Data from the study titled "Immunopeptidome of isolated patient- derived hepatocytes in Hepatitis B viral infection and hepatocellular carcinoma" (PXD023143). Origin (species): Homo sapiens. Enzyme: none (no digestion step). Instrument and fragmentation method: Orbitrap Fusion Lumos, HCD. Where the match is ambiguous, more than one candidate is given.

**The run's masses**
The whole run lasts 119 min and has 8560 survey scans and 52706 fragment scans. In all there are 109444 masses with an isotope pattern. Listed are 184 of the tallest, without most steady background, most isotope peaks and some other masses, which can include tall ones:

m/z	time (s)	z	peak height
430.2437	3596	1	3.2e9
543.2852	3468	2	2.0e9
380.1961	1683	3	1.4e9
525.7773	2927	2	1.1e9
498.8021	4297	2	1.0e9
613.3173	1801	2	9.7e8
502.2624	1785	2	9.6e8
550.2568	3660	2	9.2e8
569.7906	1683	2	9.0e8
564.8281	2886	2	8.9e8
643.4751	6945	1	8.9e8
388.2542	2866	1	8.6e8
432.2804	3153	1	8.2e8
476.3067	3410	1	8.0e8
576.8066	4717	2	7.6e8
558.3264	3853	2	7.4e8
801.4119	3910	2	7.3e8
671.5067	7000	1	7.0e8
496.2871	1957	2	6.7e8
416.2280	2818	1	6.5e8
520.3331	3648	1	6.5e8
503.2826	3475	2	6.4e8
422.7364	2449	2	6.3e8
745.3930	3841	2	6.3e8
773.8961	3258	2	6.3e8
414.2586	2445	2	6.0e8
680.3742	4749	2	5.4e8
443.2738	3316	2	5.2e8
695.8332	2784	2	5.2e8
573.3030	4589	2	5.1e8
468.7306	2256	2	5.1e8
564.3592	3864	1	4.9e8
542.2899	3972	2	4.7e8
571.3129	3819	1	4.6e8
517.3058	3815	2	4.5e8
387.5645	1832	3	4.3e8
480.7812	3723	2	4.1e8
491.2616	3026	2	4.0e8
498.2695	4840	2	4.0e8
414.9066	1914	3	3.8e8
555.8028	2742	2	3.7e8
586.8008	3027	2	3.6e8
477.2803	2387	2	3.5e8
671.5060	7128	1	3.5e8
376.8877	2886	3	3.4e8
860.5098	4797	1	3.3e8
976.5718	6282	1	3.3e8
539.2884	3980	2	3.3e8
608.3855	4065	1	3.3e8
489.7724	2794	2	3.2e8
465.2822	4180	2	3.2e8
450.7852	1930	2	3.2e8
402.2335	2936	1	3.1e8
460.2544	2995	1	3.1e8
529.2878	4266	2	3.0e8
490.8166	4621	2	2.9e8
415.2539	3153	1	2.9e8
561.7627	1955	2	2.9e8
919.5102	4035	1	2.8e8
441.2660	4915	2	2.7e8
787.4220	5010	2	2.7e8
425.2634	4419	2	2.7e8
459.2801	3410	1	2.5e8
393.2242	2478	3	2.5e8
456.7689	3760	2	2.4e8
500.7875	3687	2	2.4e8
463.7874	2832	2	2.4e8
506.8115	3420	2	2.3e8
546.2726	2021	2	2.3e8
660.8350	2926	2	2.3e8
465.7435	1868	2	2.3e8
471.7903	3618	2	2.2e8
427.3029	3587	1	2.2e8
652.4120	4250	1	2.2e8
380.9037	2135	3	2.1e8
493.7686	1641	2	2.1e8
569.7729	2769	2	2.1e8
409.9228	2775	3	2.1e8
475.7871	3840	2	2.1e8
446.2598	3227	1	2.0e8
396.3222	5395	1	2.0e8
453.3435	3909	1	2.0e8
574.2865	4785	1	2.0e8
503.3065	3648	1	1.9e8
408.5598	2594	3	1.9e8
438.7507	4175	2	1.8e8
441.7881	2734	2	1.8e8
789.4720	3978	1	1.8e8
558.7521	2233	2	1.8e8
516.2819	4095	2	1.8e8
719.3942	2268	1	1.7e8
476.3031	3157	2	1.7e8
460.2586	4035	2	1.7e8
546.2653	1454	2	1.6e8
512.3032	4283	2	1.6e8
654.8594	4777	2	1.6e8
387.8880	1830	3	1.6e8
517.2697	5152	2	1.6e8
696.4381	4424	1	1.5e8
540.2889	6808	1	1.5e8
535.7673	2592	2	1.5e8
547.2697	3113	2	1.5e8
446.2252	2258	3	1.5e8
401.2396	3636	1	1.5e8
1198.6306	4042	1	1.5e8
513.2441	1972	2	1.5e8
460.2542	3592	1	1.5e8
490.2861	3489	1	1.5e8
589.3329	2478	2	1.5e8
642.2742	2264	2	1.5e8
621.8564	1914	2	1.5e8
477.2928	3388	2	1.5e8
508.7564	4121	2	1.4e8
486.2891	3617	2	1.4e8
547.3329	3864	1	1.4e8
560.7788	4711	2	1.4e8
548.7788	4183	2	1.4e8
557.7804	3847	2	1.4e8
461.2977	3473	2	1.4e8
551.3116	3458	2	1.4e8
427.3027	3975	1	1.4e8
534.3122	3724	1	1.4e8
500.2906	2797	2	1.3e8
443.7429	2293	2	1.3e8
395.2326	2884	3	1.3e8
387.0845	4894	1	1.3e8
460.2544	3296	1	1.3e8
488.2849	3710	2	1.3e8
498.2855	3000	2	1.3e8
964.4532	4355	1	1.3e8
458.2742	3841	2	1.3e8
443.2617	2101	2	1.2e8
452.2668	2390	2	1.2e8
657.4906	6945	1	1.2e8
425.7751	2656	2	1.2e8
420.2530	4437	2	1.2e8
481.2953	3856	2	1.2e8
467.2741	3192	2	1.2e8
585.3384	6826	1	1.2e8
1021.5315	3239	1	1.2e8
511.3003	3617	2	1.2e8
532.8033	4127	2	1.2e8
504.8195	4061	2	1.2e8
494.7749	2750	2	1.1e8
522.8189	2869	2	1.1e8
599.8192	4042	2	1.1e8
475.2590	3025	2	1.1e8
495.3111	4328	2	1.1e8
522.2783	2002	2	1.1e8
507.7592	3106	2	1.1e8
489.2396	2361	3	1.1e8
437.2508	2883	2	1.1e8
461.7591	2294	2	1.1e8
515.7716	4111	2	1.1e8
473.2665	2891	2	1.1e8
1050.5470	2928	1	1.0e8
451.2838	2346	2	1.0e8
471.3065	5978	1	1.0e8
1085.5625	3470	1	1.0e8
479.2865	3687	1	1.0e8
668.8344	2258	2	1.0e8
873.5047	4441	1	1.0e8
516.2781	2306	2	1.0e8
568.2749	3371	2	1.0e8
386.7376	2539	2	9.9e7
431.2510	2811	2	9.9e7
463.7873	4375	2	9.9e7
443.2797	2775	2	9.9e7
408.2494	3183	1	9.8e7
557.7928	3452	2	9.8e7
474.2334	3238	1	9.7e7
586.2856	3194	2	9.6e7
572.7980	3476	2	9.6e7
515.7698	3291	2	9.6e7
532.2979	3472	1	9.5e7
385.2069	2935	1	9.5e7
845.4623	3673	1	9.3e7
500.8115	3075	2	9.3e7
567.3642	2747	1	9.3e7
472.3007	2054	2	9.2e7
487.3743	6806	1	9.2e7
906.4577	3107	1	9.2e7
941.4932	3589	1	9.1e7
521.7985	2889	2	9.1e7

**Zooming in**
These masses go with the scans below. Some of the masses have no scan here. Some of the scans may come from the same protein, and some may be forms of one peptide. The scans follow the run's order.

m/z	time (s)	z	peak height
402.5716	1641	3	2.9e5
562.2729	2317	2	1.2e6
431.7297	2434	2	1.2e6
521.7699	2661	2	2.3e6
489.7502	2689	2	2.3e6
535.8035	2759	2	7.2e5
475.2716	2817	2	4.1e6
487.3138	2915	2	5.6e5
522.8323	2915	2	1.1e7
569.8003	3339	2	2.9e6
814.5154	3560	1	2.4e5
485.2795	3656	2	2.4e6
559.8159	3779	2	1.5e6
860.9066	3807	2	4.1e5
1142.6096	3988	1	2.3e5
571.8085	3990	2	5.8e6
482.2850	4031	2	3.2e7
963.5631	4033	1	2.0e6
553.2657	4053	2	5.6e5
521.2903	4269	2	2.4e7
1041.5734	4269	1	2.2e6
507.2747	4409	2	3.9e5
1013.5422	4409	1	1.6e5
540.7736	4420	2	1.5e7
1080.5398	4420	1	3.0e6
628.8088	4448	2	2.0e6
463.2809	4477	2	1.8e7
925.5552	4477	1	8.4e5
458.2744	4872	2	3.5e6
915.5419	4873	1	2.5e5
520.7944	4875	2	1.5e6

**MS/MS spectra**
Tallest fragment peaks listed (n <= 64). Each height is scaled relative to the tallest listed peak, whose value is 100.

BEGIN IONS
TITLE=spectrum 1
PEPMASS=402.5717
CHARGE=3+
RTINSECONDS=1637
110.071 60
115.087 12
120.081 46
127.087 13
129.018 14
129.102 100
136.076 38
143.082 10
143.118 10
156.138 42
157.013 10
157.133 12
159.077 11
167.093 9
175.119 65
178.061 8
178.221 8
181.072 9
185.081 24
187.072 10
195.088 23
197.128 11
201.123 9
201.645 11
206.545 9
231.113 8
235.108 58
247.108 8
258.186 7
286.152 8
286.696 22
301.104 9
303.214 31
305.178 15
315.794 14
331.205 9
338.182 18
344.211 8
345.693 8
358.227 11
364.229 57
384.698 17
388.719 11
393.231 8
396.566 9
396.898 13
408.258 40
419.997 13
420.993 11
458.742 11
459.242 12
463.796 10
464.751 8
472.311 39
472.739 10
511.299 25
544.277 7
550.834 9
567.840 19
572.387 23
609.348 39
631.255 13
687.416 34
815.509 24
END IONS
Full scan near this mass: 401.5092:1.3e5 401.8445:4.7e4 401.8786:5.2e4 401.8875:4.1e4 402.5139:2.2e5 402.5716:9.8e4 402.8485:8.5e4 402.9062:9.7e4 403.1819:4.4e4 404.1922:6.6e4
Fragment assignments: y1 175.12, y2 303.21, y3++ 201.65, y4++ 258.19, y5 572.39, y5++ 286.70, y6 687.42, y6++ 344.21, y7 815.51, y7++ 408.26, y9+++ 364.23, y8-NH3++ 463.80, a2 235.11, precursor-H2O+++ 396.57, precursor-NH3+++ 396.90, immonium F 120.08
Leading candidate: DFKKDGLVKR
Confidence: 0.99

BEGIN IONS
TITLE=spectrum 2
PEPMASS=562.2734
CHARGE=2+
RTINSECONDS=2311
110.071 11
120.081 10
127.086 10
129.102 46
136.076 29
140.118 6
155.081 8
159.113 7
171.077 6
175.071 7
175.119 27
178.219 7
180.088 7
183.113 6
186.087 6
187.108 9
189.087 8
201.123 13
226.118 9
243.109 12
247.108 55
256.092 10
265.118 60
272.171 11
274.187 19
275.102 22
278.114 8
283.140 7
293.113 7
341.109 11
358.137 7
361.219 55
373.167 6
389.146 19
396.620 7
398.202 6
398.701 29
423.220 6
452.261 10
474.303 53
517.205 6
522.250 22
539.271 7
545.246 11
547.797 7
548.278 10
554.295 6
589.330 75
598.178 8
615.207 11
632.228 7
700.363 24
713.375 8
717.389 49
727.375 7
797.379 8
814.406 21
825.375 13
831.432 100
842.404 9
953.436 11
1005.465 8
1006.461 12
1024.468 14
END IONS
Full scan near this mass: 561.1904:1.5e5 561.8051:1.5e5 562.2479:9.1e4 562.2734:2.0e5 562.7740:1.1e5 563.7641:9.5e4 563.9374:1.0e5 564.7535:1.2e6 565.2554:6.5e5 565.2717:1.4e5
Fragment assignments: y1 175.12, y2 274.19, y3 361.22, y4 474.30, y5 589.33, y6 717.39, y7 831.43, b2 293.11, y6-NH3 700.36, y7-NH3 814.41, b2-H2O 275.10, b3-H2O 389.15, b4-H2O 517.21, b5-H2O 632.23, a2 265.12, internal SV-CO 159.11, internal LS-H2O 183.11, internal SV 187.11, internal LS 201.12, internal NQ 243.11, internal YN 278.11, internal NQD 358.14, immonium Y 136.08
Leading candidate: EYNQDLSVR
Confidence: 0.99

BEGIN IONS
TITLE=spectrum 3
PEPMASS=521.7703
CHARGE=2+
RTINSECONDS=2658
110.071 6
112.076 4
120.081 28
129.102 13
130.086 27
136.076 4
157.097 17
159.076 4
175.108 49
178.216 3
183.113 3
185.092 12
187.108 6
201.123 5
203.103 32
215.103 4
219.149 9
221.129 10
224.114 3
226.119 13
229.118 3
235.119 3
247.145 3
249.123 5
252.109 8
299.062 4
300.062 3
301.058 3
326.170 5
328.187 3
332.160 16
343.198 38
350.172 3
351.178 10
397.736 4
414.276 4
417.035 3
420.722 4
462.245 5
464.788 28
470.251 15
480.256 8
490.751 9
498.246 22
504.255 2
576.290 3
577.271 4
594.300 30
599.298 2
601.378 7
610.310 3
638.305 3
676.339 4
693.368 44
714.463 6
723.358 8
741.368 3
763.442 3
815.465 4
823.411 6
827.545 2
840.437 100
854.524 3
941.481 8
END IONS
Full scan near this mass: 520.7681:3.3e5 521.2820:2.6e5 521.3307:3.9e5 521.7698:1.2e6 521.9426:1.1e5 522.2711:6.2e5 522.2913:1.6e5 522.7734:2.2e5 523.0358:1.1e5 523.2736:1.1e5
Fragment assignments: y3 343.20, y4 480.26, y5 594.30, y6 693.37, y7 840.44, y7++ 420.72, y8 941.48, b2 203.10, b3 350.17, y2-NH3 229.12, y3-NH3 326.17, y5-NH3 577.27, y6-NH3 676.34, y7-NH3 823.41, y8-H2O++ 462.25, b2-H2O 185.09, b3-H2O 332.16, a2 175.11, internal FV-CO 219.15, internal TF-CO 221.13, internal NH-CO 224.11, internal PQ 226.12, internal HP 235.12, internal FV 247.15, internal TF 249.12, internal NH 252.11, internal VNH 351.18, internal FVNH 498.25, immonium H 110.07, immonium F 120.08
Leading candidate: TTFVNHPQV
Confidence: 0.99

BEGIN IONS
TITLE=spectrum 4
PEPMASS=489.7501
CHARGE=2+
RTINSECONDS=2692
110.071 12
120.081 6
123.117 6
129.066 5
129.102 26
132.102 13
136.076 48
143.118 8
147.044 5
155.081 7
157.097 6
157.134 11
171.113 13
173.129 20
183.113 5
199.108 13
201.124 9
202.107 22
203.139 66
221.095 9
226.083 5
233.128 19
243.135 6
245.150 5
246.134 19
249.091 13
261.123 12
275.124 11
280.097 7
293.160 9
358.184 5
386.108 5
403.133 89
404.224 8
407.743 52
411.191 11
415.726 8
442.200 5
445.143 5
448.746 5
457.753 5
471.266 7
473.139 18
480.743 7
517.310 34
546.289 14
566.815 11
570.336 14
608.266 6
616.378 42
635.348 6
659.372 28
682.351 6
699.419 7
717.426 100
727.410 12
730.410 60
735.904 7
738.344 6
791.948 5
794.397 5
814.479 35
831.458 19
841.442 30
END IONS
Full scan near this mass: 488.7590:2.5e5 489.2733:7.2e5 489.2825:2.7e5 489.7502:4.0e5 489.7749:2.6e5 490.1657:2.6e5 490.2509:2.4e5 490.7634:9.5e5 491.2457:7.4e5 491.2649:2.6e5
Fragment assignments: y1 132.10, y4 546.29, y5 659.37, y6 730.41, y7 831.46, b2 249.09, y2-H2O 243.14, a2 221.10, precursor-CH4SO++ 457.75, precursor-H2O++ 480.74
Leading candidate: M[Oxidation]TALREEL
Confidence: 0.98

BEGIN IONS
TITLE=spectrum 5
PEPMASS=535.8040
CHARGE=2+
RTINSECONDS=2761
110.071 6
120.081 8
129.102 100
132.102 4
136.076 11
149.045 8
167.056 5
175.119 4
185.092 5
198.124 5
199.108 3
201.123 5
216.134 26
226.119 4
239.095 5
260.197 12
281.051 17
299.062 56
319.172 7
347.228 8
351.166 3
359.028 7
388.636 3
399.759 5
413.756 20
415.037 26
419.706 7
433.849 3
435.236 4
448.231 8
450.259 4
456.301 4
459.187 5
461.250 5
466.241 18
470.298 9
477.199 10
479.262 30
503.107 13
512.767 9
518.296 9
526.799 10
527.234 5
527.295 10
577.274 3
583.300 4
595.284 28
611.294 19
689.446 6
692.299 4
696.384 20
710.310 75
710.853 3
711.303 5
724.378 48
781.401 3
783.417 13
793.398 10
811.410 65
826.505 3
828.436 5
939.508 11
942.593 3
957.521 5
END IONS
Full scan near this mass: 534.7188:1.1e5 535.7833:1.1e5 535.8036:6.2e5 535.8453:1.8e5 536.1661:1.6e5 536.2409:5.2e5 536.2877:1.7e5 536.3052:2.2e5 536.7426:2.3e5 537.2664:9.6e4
Fragment assignments: y1 132.10, y2 260.20, y3 347.23, b3 448.23, b4 611.29, b5 724.38, b6 811.41, b7 939.51, b6-H2O 793.40, b7-H2O++ 461.25, a4 583.30, a5 696.38, a6 783.42, precursor-H2O++ 526.80, precursor-NH3++ 527.30, immonium Y 136.08
Leading candidate: RQYYLSKI
Confidence: 0.80
Other contenders: RYYGAISKL - 0.05
Another sequence also explains some of the peaks.

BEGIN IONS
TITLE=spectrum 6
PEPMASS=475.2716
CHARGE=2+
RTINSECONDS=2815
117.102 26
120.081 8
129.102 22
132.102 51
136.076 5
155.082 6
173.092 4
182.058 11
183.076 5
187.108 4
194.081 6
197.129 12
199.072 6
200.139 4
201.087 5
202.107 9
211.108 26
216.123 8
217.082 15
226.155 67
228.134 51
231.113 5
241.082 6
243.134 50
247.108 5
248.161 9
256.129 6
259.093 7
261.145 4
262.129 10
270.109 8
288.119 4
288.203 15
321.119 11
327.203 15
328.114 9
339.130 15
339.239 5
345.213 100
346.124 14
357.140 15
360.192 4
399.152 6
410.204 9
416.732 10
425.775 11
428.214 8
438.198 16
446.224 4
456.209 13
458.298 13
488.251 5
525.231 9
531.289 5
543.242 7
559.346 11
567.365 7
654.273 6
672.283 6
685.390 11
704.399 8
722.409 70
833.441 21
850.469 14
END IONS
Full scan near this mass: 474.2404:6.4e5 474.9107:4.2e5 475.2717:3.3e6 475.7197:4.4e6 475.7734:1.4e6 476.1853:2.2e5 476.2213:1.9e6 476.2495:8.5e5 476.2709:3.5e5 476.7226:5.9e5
Fragment assignments: y2 248.16, y3 345.21, y4 458.30, y5 559.35, y6 722.41, y7 850.47, b2 228.13, y3-H2O 327.20, y6-H2O 704.40, y7-NH3 833.44, y7-H2O++ 416.73, b2-NH3 211.11, a2 200.14, internal LPK 339.24, immonium Y 136.08
Leading candidate: VQYTLPKT
Confidence: 0.99

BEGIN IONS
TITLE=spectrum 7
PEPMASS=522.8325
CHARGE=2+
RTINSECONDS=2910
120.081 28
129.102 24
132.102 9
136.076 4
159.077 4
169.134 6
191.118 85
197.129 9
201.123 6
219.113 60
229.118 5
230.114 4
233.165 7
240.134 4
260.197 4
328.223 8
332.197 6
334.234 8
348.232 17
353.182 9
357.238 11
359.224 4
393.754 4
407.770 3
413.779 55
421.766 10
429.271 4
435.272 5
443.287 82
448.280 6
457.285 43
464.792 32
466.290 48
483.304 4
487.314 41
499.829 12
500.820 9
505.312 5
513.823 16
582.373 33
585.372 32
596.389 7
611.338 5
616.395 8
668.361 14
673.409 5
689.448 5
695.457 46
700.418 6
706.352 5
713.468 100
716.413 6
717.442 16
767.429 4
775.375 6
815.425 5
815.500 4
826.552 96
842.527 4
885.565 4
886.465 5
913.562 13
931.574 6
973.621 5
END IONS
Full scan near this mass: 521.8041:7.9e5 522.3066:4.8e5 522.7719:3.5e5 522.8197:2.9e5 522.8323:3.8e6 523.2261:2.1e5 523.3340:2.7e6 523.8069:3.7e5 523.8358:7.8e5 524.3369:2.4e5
Fragment assignments: y1 132.10, y3 328.22, y4 429.27, y5 585.37, y6 713.47, y6++ 357.24, y7 826.55, y7++ 413.78, y8 973.62, y8++ 487.31, b2 219.11, b3 332.20, b5 616.40, b6 717.44, b6++ 359.22, b8 913.56, b8++ 457.29, y6-H2O 695.46, y6-H2O++ 348.23, b6-NH3 700.42, b8-H2O++ 448.28, a2 191.12, a6 689.45, a8 885.57, precursor-H2O++ 513.82, internal PV-CO 169.13, internal PV 197.13, internal KRTP 483.30, immonium F 120.08
Leading candidate: AFIKRTPVI
Confidence: 0.99

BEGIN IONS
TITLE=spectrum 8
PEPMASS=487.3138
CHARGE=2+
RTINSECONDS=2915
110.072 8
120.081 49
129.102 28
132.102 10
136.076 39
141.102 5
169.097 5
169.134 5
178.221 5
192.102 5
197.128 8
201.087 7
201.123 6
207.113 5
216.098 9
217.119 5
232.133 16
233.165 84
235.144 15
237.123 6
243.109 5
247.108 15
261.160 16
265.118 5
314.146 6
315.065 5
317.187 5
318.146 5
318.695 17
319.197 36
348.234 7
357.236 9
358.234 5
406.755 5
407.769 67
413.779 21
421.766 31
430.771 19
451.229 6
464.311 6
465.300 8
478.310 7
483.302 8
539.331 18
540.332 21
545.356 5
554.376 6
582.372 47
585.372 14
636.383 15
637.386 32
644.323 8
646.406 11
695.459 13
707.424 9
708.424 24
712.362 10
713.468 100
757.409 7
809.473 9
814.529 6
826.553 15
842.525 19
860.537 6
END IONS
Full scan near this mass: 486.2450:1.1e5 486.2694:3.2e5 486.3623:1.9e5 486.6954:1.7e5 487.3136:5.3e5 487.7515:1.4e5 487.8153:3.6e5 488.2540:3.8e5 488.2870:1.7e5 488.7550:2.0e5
Compared with scan 7, this peptide measures about 71.04 Da lighter. The peaks in common include that scan's y1, y5, y6, y6++, y7 and y7++. Moved by the same mass, divided by the ion's charge: scan 7's b3 to 261.16 (b2 here), b5 to 545.36 (b4 here), b6 to 646.41 (b5 here), b8 to 842.53 (b7 here), b8++ to 421.77 (b7++ here).
Fragment assignments: y1 132.10, y5 585.37, y6 713.47, y6++ 357.24, y7 826.55, y7++ 413.78, b2 261.16, b4 545.36, b5 646.41, b7 842.53, b7++ 421.77, y6-H2O 695.46, y6-H2O++ 348.23, a2 233.17, a7 814.53, precursor-H2O++ 478.31, internal KRTP 483.30, immonium F 120.08
Leading candidate: FIKRTPVI
Confidence: 0.99

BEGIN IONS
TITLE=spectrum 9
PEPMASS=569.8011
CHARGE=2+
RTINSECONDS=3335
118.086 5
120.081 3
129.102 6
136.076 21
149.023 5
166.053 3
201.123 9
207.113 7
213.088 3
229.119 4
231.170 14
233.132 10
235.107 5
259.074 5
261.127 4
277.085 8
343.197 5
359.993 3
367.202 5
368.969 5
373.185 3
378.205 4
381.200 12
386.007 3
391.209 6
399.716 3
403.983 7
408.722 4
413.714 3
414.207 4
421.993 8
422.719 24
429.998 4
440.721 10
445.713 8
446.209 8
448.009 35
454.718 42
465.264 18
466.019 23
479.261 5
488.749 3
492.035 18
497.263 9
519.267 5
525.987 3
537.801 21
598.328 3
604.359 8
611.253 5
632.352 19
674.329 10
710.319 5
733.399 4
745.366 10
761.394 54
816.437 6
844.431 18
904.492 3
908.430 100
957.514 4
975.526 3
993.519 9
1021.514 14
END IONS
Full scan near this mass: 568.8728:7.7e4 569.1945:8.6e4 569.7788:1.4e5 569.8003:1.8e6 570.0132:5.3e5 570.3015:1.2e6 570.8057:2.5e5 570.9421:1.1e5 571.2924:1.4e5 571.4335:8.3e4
Fragment assignments: y1 118.09, y2 231.17, y3 378.21, y7 904.49, y8 975.53, b2 235.11, b3 391.21, b4 519.27, b5 632.35, b6 761.39, b6++ 381.20, b7 908.43, b7++ 454.72, b8 1021.51, y8-H2O 957.51, y8-H2O++ 479.26, b7-CH4SO 844.43, b7-H2O++ 445.71, b7-NH3++ 446.21, a2 207.11, a5 604.36, a6 733.40, a8 993.52, precursor-CH4SO++ 537.80, internal M[Oxidation]I-CO 233.13, internal EM[Oxidation]-H2O 259.07, internal M[Oxidation]I 261.13, internal EM[Oxidation] 277.09, immonium Y 136.08
Leading candidate: YARQLEM[Oxidation]IV
Confidence: 0.99

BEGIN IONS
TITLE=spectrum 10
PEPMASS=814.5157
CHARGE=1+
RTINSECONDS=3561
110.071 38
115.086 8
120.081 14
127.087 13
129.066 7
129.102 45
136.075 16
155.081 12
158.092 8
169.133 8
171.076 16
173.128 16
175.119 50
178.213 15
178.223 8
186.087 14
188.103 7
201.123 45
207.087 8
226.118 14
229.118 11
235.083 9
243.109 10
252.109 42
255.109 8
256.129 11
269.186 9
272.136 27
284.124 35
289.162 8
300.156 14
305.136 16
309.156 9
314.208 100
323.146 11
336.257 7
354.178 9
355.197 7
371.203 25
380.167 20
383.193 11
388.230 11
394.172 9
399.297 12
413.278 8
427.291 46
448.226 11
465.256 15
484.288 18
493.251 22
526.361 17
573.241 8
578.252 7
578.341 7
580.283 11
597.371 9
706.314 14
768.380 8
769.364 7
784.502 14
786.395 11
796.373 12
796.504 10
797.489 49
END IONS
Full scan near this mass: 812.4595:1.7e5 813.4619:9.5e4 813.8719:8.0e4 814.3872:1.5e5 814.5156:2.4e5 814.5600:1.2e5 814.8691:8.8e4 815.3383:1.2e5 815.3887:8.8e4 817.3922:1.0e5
Fragment assignments: y1 175.12, y2 289.16, y3 388.23, b2 201.12, b3 314.21, b4 427.29, b5 526.36, y4-NH3 484.29, y5-NH3 597.37, a2 173.13, a4 399.30, precursor-H2O 796.50, precursor-NH3 797.49
Leading candidate: SLLIVNR
Confidence: 0.85

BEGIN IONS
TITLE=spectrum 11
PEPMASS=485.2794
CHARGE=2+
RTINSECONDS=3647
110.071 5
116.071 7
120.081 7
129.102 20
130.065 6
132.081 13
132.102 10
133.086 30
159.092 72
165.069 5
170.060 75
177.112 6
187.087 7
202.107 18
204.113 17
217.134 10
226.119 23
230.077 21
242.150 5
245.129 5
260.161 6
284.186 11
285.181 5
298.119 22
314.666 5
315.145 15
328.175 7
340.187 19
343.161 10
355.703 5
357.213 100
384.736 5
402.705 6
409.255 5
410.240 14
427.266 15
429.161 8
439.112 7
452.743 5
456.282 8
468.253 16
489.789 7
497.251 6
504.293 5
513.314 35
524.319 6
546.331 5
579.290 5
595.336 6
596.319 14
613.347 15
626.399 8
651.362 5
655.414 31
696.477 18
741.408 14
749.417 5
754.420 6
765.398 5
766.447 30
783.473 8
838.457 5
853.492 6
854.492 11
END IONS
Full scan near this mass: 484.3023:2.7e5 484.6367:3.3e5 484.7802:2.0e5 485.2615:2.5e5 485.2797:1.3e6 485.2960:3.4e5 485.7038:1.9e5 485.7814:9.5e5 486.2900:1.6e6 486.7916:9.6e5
Fragment assignments: y1 132.10, y2 260.16, y3 357.21, y4 456.28, y6 655.41, y7 783.47, b2 315.15, b5 613.35, b6++ 355.70, b7 838.46, y2-H2O 242.15, y3-NH3 340.19, y7-NH3 766.45, b2-NH3 298.12, b4-NH3 497.25, b5-H2O 595.34, b5-NH3 596.32, internal PQ 226.12, internal QAKV 427.27, immonium W 159.09
Leading candidate: WQAKVPQI
Confidence: 0.99

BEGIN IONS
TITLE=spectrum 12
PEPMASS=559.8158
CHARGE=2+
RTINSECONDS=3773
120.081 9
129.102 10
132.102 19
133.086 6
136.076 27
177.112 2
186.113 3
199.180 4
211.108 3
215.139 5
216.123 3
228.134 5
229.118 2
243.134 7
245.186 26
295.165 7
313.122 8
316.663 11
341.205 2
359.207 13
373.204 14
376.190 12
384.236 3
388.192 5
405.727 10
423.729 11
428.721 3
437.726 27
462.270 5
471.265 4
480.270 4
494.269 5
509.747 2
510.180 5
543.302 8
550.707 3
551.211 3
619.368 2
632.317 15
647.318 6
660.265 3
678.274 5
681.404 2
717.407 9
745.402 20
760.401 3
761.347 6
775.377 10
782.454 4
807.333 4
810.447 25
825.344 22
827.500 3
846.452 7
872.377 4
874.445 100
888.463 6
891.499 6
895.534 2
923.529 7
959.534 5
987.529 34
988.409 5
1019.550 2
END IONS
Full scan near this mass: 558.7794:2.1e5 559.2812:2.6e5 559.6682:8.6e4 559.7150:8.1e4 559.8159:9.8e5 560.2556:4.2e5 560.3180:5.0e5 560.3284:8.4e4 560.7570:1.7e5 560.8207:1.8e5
Fragment assignments: y1 132.10, y2 245.19, y7 891.50, y8 1019.55, b2 228.13, b3 384.24, b5 632.32, b5++ 316.66, b6 745.40, b6++ 373.20, b7 874.45, b7++ 437.73, b8 987.53, b8++ 494.27, y7-CH4SO 827.50, b2-NH3 211.11, b6-CH4SO 681.40, b7-CH4SO 810.45, b7-H2O++ 428.72, b8-CH4SO 923.53, a6 717.41, a7 846.45, a8 959.53, internal LE-CO 215.14, internal LE 243.13
Leading candidate: VQRTM[Oxidation]LELI
Confidence: 0.50
Other contenders: VQRTM[Oxidation]LELL - 0.50
These differ only by I and L, which have the same mass.

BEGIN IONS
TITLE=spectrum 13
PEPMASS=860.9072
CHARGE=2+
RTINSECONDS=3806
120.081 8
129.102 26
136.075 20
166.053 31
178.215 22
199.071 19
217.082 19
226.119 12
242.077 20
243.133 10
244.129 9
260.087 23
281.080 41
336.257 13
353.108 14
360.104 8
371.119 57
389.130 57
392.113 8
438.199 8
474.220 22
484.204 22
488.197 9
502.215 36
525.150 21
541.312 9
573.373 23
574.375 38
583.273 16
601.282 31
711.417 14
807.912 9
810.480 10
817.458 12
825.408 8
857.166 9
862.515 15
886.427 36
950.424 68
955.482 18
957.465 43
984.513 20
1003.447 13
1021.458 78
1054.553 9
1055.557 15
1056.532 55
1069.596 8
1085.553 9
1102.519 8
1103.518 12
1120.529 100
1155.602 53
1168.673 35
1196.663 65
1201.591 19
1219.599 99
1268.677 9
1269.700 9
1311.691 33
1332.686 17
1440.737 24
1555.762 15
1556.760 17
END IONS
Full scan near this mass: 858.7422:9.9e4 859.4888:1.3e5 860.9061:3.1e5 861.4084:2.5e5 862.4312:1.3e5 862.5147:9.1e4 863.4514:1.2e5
Fragment assignments: y1 166.05, y2 281.08, y4 525.15, y8 950.42, y9 1021.46, y10 1120.53, y11 1219.60, y12 1332.69, b3 260.09, b4 389.13, b5 502.22, b6 601.28, b10 984.51, b12 1196.66, b13 1311.69, b14 1440.74, b15 1555.76, y2-CH4SO 217.08, y3-H2O 392.11, y8-CH4SO 886.43, y9-CH4SO 957.47, y9-H2O 1003.45, y10-CH4SO 1056.53, y10-H2O 1102.52, y11-CH4SO 1155.60, y11-H2O 1201.59, y12-CH4SO 1268.68, b3-H2O 242.08, b4-H2O 371.12, b5-H2O 484.20, b6-H2O 583.27, a5 474.22, a12 1168.67, internal EI 243.13, internal DED 360.10, b15 iso1 1556.76
Leading candidate: DGSEIVVAGRLVDEDM[Oxidation]
Confidence: 0.99

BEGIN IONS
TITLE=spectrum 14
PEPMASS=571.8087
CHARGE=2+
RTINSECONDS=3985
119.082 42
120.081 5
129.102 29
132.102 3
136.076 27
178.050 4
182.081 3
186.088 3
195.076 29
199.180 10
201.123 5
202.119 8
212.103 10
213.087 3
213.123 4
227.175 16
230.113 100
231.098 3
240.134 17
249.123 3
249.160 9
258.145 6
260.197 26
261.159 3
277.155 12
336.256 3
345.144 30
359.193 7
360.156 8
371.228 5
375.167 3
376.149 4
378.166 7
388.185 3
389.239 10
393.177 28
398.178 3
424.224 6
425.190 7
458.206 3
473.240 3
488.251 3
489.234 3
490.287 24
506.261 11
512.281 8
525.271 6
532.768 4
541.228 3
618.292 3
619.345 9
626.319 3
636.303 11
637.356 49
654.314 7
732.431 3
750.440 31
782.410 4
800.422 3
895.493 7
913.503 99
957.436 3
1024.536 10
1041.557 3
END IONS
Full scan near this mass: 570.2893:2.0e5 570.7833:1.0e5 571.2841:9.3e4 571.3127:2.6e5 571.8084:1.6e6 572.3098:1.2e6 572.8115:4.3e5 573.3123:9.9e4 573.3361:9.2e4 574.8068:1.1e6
Fragment assignments: y1 132.10, y2 260.20, y3 389.24, y4 490.29, y5 637.36, y6 750.44, y7 913.50, y8 1041.56, b2 230.11, b3 393.18, b4 506.26, y3-H2O 371.23, y5-H2O 619.35, y6-H2O 732.43, y7-H2O 895.49, y8-NH3 1024.54, y8-H2O++ 512.28, b2-H2O 212.10, b2-NH3 213.09, b3-H2O 375.17, b3-NH3 376.15, b4-H2O 488.25, b4-NH3 489.23, b5-NH3 636.30, a2 202.12, internal TE 231.10, internal EK-H2O 240.13, internal FT 249.12, internal YI-CO 249.16, internal EK 258.15, internal IF 261.16, internal YI 277.16, internal TEK 359.19, internal FTE-H2O 360.16, internal FTE 378.17, internal YIF 424.22, internal YIFT 525.27, immonium F 120.08, immonium Y 136.08
Leading candidate: TQYIFTEKL
Confidence: 0.99

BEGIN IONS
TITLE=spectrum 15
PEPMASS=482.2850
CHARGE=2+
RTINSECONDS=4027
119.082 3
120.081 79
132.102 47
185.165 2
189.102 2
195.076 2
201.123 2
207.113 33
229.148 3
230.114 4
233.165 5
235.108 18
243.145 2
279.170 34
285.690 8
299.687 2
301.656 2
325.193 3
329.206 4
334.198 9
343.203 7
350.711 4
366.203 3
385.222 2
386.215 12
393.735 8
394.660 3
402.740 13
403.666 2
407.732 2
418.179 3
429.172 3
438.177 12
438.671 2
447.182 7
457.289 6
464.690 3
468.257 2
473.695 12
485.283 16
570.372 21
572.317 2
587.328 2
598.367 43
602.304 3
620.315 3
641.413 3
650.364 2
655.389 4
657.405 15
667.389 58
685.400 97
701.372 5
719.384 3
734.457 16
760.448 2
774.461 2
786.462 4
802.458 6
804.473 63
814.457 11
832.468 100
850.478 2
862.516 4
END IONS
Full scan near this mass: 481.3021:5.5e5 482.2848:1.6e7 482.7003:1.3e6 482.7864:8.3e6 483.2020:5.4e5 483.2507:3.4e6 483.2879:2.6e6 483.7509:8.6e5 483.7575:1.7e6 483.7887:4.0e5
Fragment assignments: y1 132.10, y2 279.17, y3 366.20, y6 734.46, y7 862.52, b2 230.11, b3 386.22, b4 485.28, b4++ 243.15, b5 598.37, b5++ 299.69, b6 685.40, b6++ 343.20, b7 832.47, b4-NH3 468.26, b6-H2O 667.39, b6-H2O++ 334.20, b7-H2O 814.46, b7-H2O++ 407.73, a4 457.29, a5 570.37, a6 657.41, a7 804.47, internal IS 201.12, internal SF-CO 207.11, internal SF 235.11, immonium F 120.08
Leading candidate: TQRVISFI
Confidence: 0.99

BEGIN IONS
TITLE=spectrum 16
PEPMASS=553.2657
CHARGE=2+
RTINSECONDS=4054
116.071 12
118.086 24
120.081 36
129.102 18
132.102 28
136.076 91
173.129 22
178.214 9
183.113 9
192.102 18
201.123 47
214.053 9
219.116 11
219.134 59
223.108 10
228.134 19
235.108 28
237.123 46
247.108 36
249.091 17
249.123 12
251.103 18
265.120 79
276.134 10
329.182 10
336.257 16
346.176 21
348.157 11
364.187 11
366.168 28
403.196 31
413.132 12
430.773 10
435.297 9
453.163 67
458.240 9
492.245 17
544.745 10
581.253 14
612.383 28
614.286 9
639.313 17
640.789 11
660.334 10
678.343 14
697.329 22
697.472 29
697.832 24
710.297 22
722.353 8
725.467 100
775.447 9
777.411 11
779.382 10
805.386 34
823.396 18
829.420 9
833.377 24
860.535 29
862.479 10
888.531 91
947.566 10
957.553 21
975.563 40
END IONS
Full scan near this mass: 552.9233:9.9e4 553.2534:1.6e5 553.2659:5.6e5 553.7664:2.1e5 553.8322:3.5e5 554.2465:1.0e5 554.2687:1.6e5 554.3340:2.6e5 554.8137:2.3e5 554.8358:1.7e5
Fragment assignments: y1 118.09, y2 219.13, y3 366.17, y5 614.29, b2 265.12, b3 364.19, b4 492.25, b5 639.31, y2-H2O 201.12, y3-H2O 348.16, y6-CH4SO 678.34, y7-CH4SO 777.41, y7-H2O 823.40, b2-H2O 247.11, b3-H2O 346.18, b6-H2O 722.35, a2 237.12, internal TVQ 329.18, immonium F 120.08, immonium Y 136.08
Leading candidate: YTVQFTM[Oxidation]TV
Confidence: 0.45
Other contenders: YTVQFTTM[Oxidation]V - 0.25
The order of two neighbouring residues is in doubt.

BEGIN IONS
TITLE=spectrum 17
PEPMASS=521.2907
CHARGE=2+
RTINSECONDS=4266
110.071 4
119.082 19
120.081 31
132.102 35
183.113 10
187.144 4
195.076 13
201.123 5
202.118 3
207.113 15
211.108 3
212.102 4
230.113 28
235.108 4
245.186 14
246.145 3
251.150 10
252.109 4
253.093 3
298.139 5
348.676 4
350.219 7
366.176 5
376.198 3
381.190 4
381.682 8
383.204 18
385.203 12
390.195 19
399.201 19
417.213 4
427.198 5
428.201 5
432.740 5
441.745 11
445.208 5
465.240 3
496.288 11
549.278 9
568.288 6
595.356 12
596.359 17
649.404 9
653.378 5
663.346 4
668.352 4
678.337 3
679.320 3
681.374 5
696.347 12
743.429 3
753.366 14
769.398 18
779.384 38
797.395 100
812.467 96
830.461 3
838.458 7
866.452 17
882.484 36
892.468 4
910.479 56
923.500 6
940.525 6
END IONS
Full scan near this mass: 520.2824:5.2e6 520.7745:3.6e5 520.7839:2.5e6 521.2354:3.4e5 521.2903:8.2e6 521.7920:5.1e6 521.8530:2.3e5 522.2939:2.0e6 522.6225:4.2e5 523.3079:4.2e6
Fragment assignments: y1 132.10, y2 245.19, y5 649.40, y6 812.47, y7 940.53, b2 230.11, b4 549.28, b5 696.35, b5++ 348.68, b6 797.40, b6++ 399.20, b7 910.48, y7-NH3 923.50, b2-H2O 212.10, b5-H2O 678.34, b5-NH3 679.32, b6-H2O 779.38, b6-H2O++ 390.20, b7-H2O 892.47, a2 202.12, a5 668.35, a6 769.40, a7 882.48, internal YRFT 568.29, immonium F 120.08
Leading candidate: TQYRFTII
Confidence: 0.99

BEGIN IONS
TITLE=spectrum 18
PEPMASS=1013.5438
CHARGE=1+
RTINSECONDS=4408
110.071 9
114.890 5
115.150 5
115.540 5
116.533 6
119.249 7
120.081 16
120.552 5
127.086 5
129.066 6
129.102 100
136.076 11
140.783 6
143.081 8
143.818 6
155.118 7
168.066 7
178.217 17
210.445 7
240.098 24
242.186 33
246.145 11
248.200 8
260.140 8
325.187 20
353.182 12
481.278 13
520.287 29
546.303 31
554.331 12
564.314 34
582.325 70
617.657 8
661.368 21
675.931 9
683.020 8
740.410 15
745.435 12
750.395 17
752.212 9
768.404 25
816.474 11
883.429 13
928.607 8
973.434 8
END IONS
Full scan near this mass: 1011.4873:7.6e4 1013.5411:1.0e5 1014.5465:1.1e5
Fragment assignments: y2 246.15, y5 661.37, b2 240.10, b3 353.18, b4 481.28, b5 582.33, b6 768.40, b5-H2O 564.31, b6-H2O 750.40, a3 325.19, a5 554.33, a6 740.41
Leading candidate: [Gln->pyro-Glu]-QQIKTWNI
Confidence: 0.99

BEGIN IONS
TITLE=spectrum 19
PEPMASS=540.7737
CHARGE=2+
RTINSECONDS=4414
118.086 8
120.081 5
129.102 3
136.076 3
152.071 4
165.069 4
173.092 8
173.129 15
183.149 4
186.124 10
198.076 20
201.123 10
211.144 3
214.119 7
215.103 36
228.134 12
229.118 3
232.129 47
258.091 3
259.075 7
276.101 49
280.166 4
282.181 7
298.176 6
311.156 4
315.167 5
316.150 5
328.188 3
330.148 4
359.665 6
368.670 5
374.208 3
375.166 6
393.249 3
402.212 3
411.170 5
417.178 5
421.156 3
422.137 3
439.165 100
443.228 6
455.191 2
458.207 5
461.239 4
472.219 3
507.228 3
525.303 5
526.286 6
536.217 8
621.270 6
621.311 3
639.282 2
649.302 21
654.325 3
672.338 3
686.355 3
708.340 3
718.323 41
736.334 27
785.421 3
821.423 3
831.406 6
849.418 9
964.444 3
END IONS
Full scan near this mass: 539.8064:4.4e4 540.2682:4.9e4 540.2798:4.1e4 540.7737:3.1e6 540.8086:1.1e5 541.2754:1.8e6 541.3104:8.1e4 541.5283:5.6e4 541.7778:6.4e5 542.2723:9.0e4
Fragment assignments: y1 118.09, y2 232.13, b2 276.10, b3 439.17, b4 536.22, b5 649.30, b6 736.33, b7 849.42, y2-H2O 214.12, y2-NH3 215.10, y3-NH3 328.19, b2-H2O 258.09, b2-NH3 259.08, b3-CH4SO 375.17, b3-H2O 421.16, b3-NH3 422.14, b4-CH4SO 472.22, b6-CH4SO 672.34, b6-H2O 718.32, b7-CH4SO 785.42, b7-H2O 831.41, a3 411.17, a5 621.31, a6 708.34, a7 821.42, internal IS-CO 173.13, internal PI-CO 183.15, internal IS 201.12, internal PI 211.14, internal IN 228.13, internal PIS-H2O 280.17, internal PIS 298.18, internal SIN 315.17, internal YPI 374.21, internal YPIS 461.24, internal PISIN 525.30, immonium Y 136.08
Leading candidate: M[Oxidation]QYPISINV
Confidence: 0.99

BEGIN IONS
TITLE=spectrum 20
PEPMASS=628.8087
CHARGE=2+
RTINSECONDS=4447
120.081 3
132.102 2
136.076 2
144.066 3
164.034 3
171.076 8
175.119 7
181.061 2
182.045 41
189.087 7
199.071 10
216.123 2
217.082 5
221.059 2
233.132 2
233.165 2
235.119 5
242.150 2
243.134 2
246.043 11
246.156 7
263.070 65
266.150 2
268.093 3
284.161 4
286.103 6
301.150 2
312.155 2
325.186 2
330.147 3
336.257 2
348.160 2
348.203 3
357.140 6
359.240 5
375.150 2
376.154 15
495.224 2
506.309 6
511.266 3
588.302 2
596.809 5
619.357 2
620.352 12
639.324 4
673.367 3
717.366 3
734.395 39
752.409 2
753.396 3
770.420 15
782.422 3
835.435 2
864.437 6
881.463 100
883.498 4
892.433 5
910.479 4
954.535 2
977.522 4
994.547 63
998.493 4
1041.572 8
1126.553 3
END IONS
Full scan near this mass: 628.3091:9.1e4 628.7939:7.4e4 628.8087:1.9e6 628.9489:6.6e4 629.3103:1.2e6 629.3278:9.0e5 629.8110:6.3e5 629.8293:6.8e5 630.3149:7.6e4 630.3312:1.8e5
Fragment assignments: y1 175.12, y2 246.16, y3 359.24, y4 506.31, y5 620.35, y6 734.40, y7 881.46, y8 994.55, b2 263.07, b3 376.15, y6-NH3 717.37, y7-NH3 864.44, y8-NH3 977.52, b2-CH4SO 199.07, b3-CH4SO 312.16, a3 348.16, precursor-CH4SO++ 596.81, immonium F 120.08
Leading candidate: DM[Oxidation]IFNNFLAR
Confidence: 0.99

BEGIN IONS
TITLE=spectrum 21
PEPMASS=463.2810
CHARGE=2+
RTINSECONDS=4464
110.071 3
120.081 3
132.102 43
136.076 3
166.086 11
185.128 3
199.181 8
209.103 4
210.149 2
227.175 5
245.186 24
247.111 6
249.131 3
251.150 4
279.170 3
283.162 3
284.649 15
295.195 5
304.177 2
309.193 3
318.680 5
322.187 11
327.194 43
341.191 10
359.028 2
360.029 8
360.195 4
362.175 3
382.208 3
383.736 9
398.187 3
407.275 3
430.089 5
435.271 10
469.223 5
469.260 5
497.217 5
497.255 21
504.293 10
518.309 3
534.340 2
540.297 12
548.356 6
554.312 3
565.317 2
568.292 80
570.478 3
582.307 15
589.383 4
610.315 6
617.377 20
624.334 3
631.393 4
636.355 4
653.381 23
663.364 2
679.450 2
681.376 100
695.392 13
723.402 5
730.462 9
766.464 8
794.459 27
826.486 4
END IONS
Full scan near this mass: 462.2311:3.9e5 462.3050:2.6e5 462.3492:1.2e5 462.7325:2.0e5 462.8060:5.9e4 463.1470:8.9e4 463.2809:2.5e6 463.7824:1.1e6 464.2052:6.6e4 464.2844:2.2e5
Fragment assignments: y1 132.10, y2 245.19, y6 679.45, y7 826.49, b2 247.11, b3 360.20, b4 497.26, b4++ 249.13, b5 568.29, b5++ 284.65, b6 681.38, b6++ 341.19, b7 794.46, y2-H2O 227.18, b5-CH4SO 504.29, b6-CH4SO 617.38, b6-H2O 663.36, b7-CH4SO 730.46, a4 469.26, a5 540.30, a6 653.38, a7 766.46, internal AL 185.13, internal HA 209.10, internal LH 251.15, internal LHA 322.19, internal M[Oxidation]LH 398.19, internal LHAL 435.27, internal M[Oxidation]LHA 469.22, immonium H 110.07
Leading candidate: VM[Oxidation]LHALLI
Confidence: 0.99

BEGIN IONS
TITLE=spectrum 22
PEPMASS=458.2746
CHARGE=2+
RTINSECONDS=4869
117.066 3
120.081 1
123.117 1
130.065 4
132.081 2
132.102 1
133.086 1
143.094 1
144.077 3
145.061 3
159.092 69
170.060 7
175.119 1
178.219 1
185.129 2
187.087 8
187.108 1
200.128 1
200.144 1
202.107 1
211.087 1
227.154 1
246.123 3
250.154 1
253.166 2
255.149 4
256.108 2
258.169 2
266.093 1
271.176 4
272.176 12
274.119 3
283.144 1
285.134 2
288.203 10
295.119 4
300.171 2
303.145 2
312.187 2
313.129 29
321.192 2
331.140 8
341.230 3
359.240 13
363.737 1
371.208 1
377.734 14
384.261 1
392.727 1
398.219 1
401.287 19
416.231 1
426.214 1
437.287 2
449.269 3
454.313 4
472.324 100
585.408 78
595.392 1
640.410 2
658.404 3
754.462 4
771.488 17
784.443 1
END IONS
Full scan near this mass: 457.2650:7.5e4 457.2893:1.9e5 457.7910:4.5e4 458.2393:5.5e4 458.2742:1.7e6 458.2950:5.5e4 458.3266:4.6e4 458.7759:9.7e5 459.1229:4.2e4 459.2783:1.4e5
Fragment assignments: y1 132.10, y2 288.20, y3 401.29, y4 472.32, y5 585.41, y6 771.49, b2 145.06, b3 331.14, b7 784.44, b7++ 392.73, y2-NH3 271.18, y3-NH3 384.26, y4-H2O 454.31, y6-NH3 754.46, y6-NH3++ 377.73, b3-H2O 313.13, b4-H2O 426.21, a2 117.07, a3 303.15, precursor-H2O++ 449.27, internal LA 185.13, internal SW-CO 246.12, internal SW-H2O 256.11, internal WL-CO 272.18, internal SW 274.12, internal WL 300.17, internal AIR 341.23, internal WLA 371.21, immonium W 159.09
Leading candidate: GSWLAIRI
Confidence: 0.85
Other contenders: GSWLLARI - 0.15
Another sequence also explains some of the peaks.

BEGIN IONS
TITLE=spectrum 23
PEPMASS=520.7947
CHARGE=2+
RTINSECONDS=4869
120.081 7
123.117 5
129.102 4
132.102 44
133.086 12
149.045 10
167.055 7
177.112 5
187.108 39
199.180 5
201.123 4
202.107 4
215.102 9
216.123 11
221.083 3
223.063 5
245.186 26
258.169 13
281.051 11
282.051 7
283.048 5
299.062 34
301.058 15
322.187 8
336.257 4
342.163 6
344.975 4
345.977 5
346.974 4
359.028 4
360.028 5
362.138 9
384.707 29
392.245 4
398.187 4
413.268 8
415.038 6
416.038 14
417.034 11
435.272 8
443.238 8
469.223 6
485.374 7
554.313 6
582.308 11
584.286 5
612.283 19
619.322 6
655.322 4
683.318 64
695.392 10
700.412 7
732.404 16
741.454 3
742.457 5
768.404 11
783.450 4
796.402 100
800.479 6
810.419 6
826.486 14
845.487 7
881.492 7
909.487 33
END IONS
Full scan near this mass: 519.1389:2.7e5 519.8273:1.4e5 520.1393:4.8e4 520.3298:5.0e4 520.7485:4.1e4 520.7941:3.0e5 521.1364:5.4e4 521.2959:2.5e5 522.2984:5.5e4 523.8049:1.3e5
Relative to scan 21, the neutral mass is about 115.03 Da heavier. The peaks in common include that scan's y1, y2 and y7. Moved by the same mass, divided by the ion's charge: that scan's b2 to 362.14 (b3 here), b4 to 612.28 (b5 here), b5 to 683.32 (b6 here), b5++ to 342.16 (b6++ here), b6 to 796.40 (b7 here).
Fragment assignments: y1 132.10, y2 245.19, y7 826.49, b2 215.10, b3 362.14, b5 612.28, b6 683.32, b6++ 342.16, b7 796.40, b8 909.49, b6-CH4SO 619.32, b7-CH4SO 732.40, b8-CH4SO 845.49, a2 187.11, a5 584.29, a6 655.32, a7 768.40, a8 881.49, internal LHA 322.19, internal M[Oxidation]LH 398.19, internal LHAL 435.27, internal M[Oxidation]LHA 469.22
Leading candidate: DVM[Oxidation]LHALLI
Confidence: 0.99

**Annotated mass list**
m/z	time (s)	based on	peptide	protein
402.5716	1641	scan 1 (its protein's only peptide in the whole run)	DFKKDGLVKR	CAMP (rests on one peptide)
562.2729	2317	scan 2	EYNQDLSVR	SNX6
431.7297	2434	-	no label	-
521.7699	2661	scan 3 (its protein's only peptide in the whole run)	TTFVNHPQV	SET (or a close relative) (rests on one peptide)
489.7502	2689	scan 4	M[Oxidation]TALREEL	DYNC1H1
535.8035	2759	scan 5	RQYYLSKI (uncertain)	PSMC5, if the peptide is right
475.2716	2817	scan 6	VQYTLPKT	TJP1
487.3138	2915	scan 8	FIKRTPVI	DYNC1H1
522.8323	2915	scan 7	AFIKRTPVI	DYNC1H1
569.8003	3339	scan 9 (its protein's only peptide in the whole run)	YARQLEM[Oxidation]IV	PSMD8 (rests on one peptide)
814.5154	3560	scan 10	SLLIVNR	-
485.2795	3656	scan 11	WQAKVPQI	DYNC1H1
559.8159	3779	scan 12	VQRTM[Oxidation]LELI (I or L uncertain)	PSMC5 (or a close relative)
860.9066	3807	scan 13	DGSEIVVAGRLVDEDM[Oxidation]	ITIH3
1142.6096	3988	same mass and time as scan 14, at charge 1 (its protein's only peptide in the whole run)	TQYIFTEKL	NAF1 (rests on one peptide)
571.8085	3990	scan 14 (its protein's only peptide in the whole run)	TQYIFTEKL	NAF1 (rests on one peptide)
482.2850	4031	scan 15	TQRVISFI	DYNC1H1
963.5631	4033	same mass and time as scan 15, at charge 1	TQRVISFI	DYNC1H1
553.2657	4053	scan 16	YTVQFTM[Oxidation]TV (only a guess)	-
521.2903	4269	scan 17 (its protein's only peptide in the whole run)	TQYRFTII	EMB (rests on one peptide)
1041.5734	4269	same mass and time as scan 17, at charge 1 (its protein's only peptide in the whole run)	TQYRFTII	EMB (rests on one peptide)
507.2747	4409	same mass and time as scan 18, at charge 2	[Gln->pyro-Glu]-QQIKTWNI	HUWE1
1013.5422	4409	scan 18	[Gln->pyro-Glu]-QQIKTWNI	HUWE1
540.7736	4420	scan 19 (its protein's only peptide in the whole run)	M[Oxidation]QYPISINV	LY96 (rests on one peptide)
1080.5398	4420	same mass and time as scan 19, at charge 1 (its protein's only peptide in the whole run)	M[Oxidation]QYPISINV	LY96 (rests on one peptide)
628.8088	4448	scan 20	DM[Oxidation]IFNNFLAR	DYNC1H1
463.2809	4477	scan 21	VM[Oxidation]LHALLI	HUWE1
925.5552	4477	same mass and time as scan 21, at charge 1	VM[Oxidation]LHALLI	HUWE1
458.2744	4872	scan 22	GSWLAIRI	TJP1
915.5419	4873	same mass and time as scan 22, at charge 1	GSWLAIRI	TJP1
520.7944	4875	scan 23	DVM[Oxidation]LHALLI	HUWE1

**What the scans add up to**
- Scans 4, 7, 8, 11, 15 and 20: 6 peptides of Cytoplasmic dynein 1 heavy chain 1 (DYNC1H1, Q14204). These scans cover residues 117-125, 2175-2182, 2372-2381, 2548-2555 and 2676-2683 of its 4646 residues.
- Scans 6 and 22: 2 peptides of Tight junction protein 1 (TJP1, Q07157). These scans cover residues 555-562 and 586-593 of its 1748 residues.
- Scans 18, 21 and 23: 3 peptides of E3 ubiquitin-protein ligase HUWE1 (HUWE1, Q7Z6Z7). These scans cover residues 39-46 and 583-591 of its 4374 residues.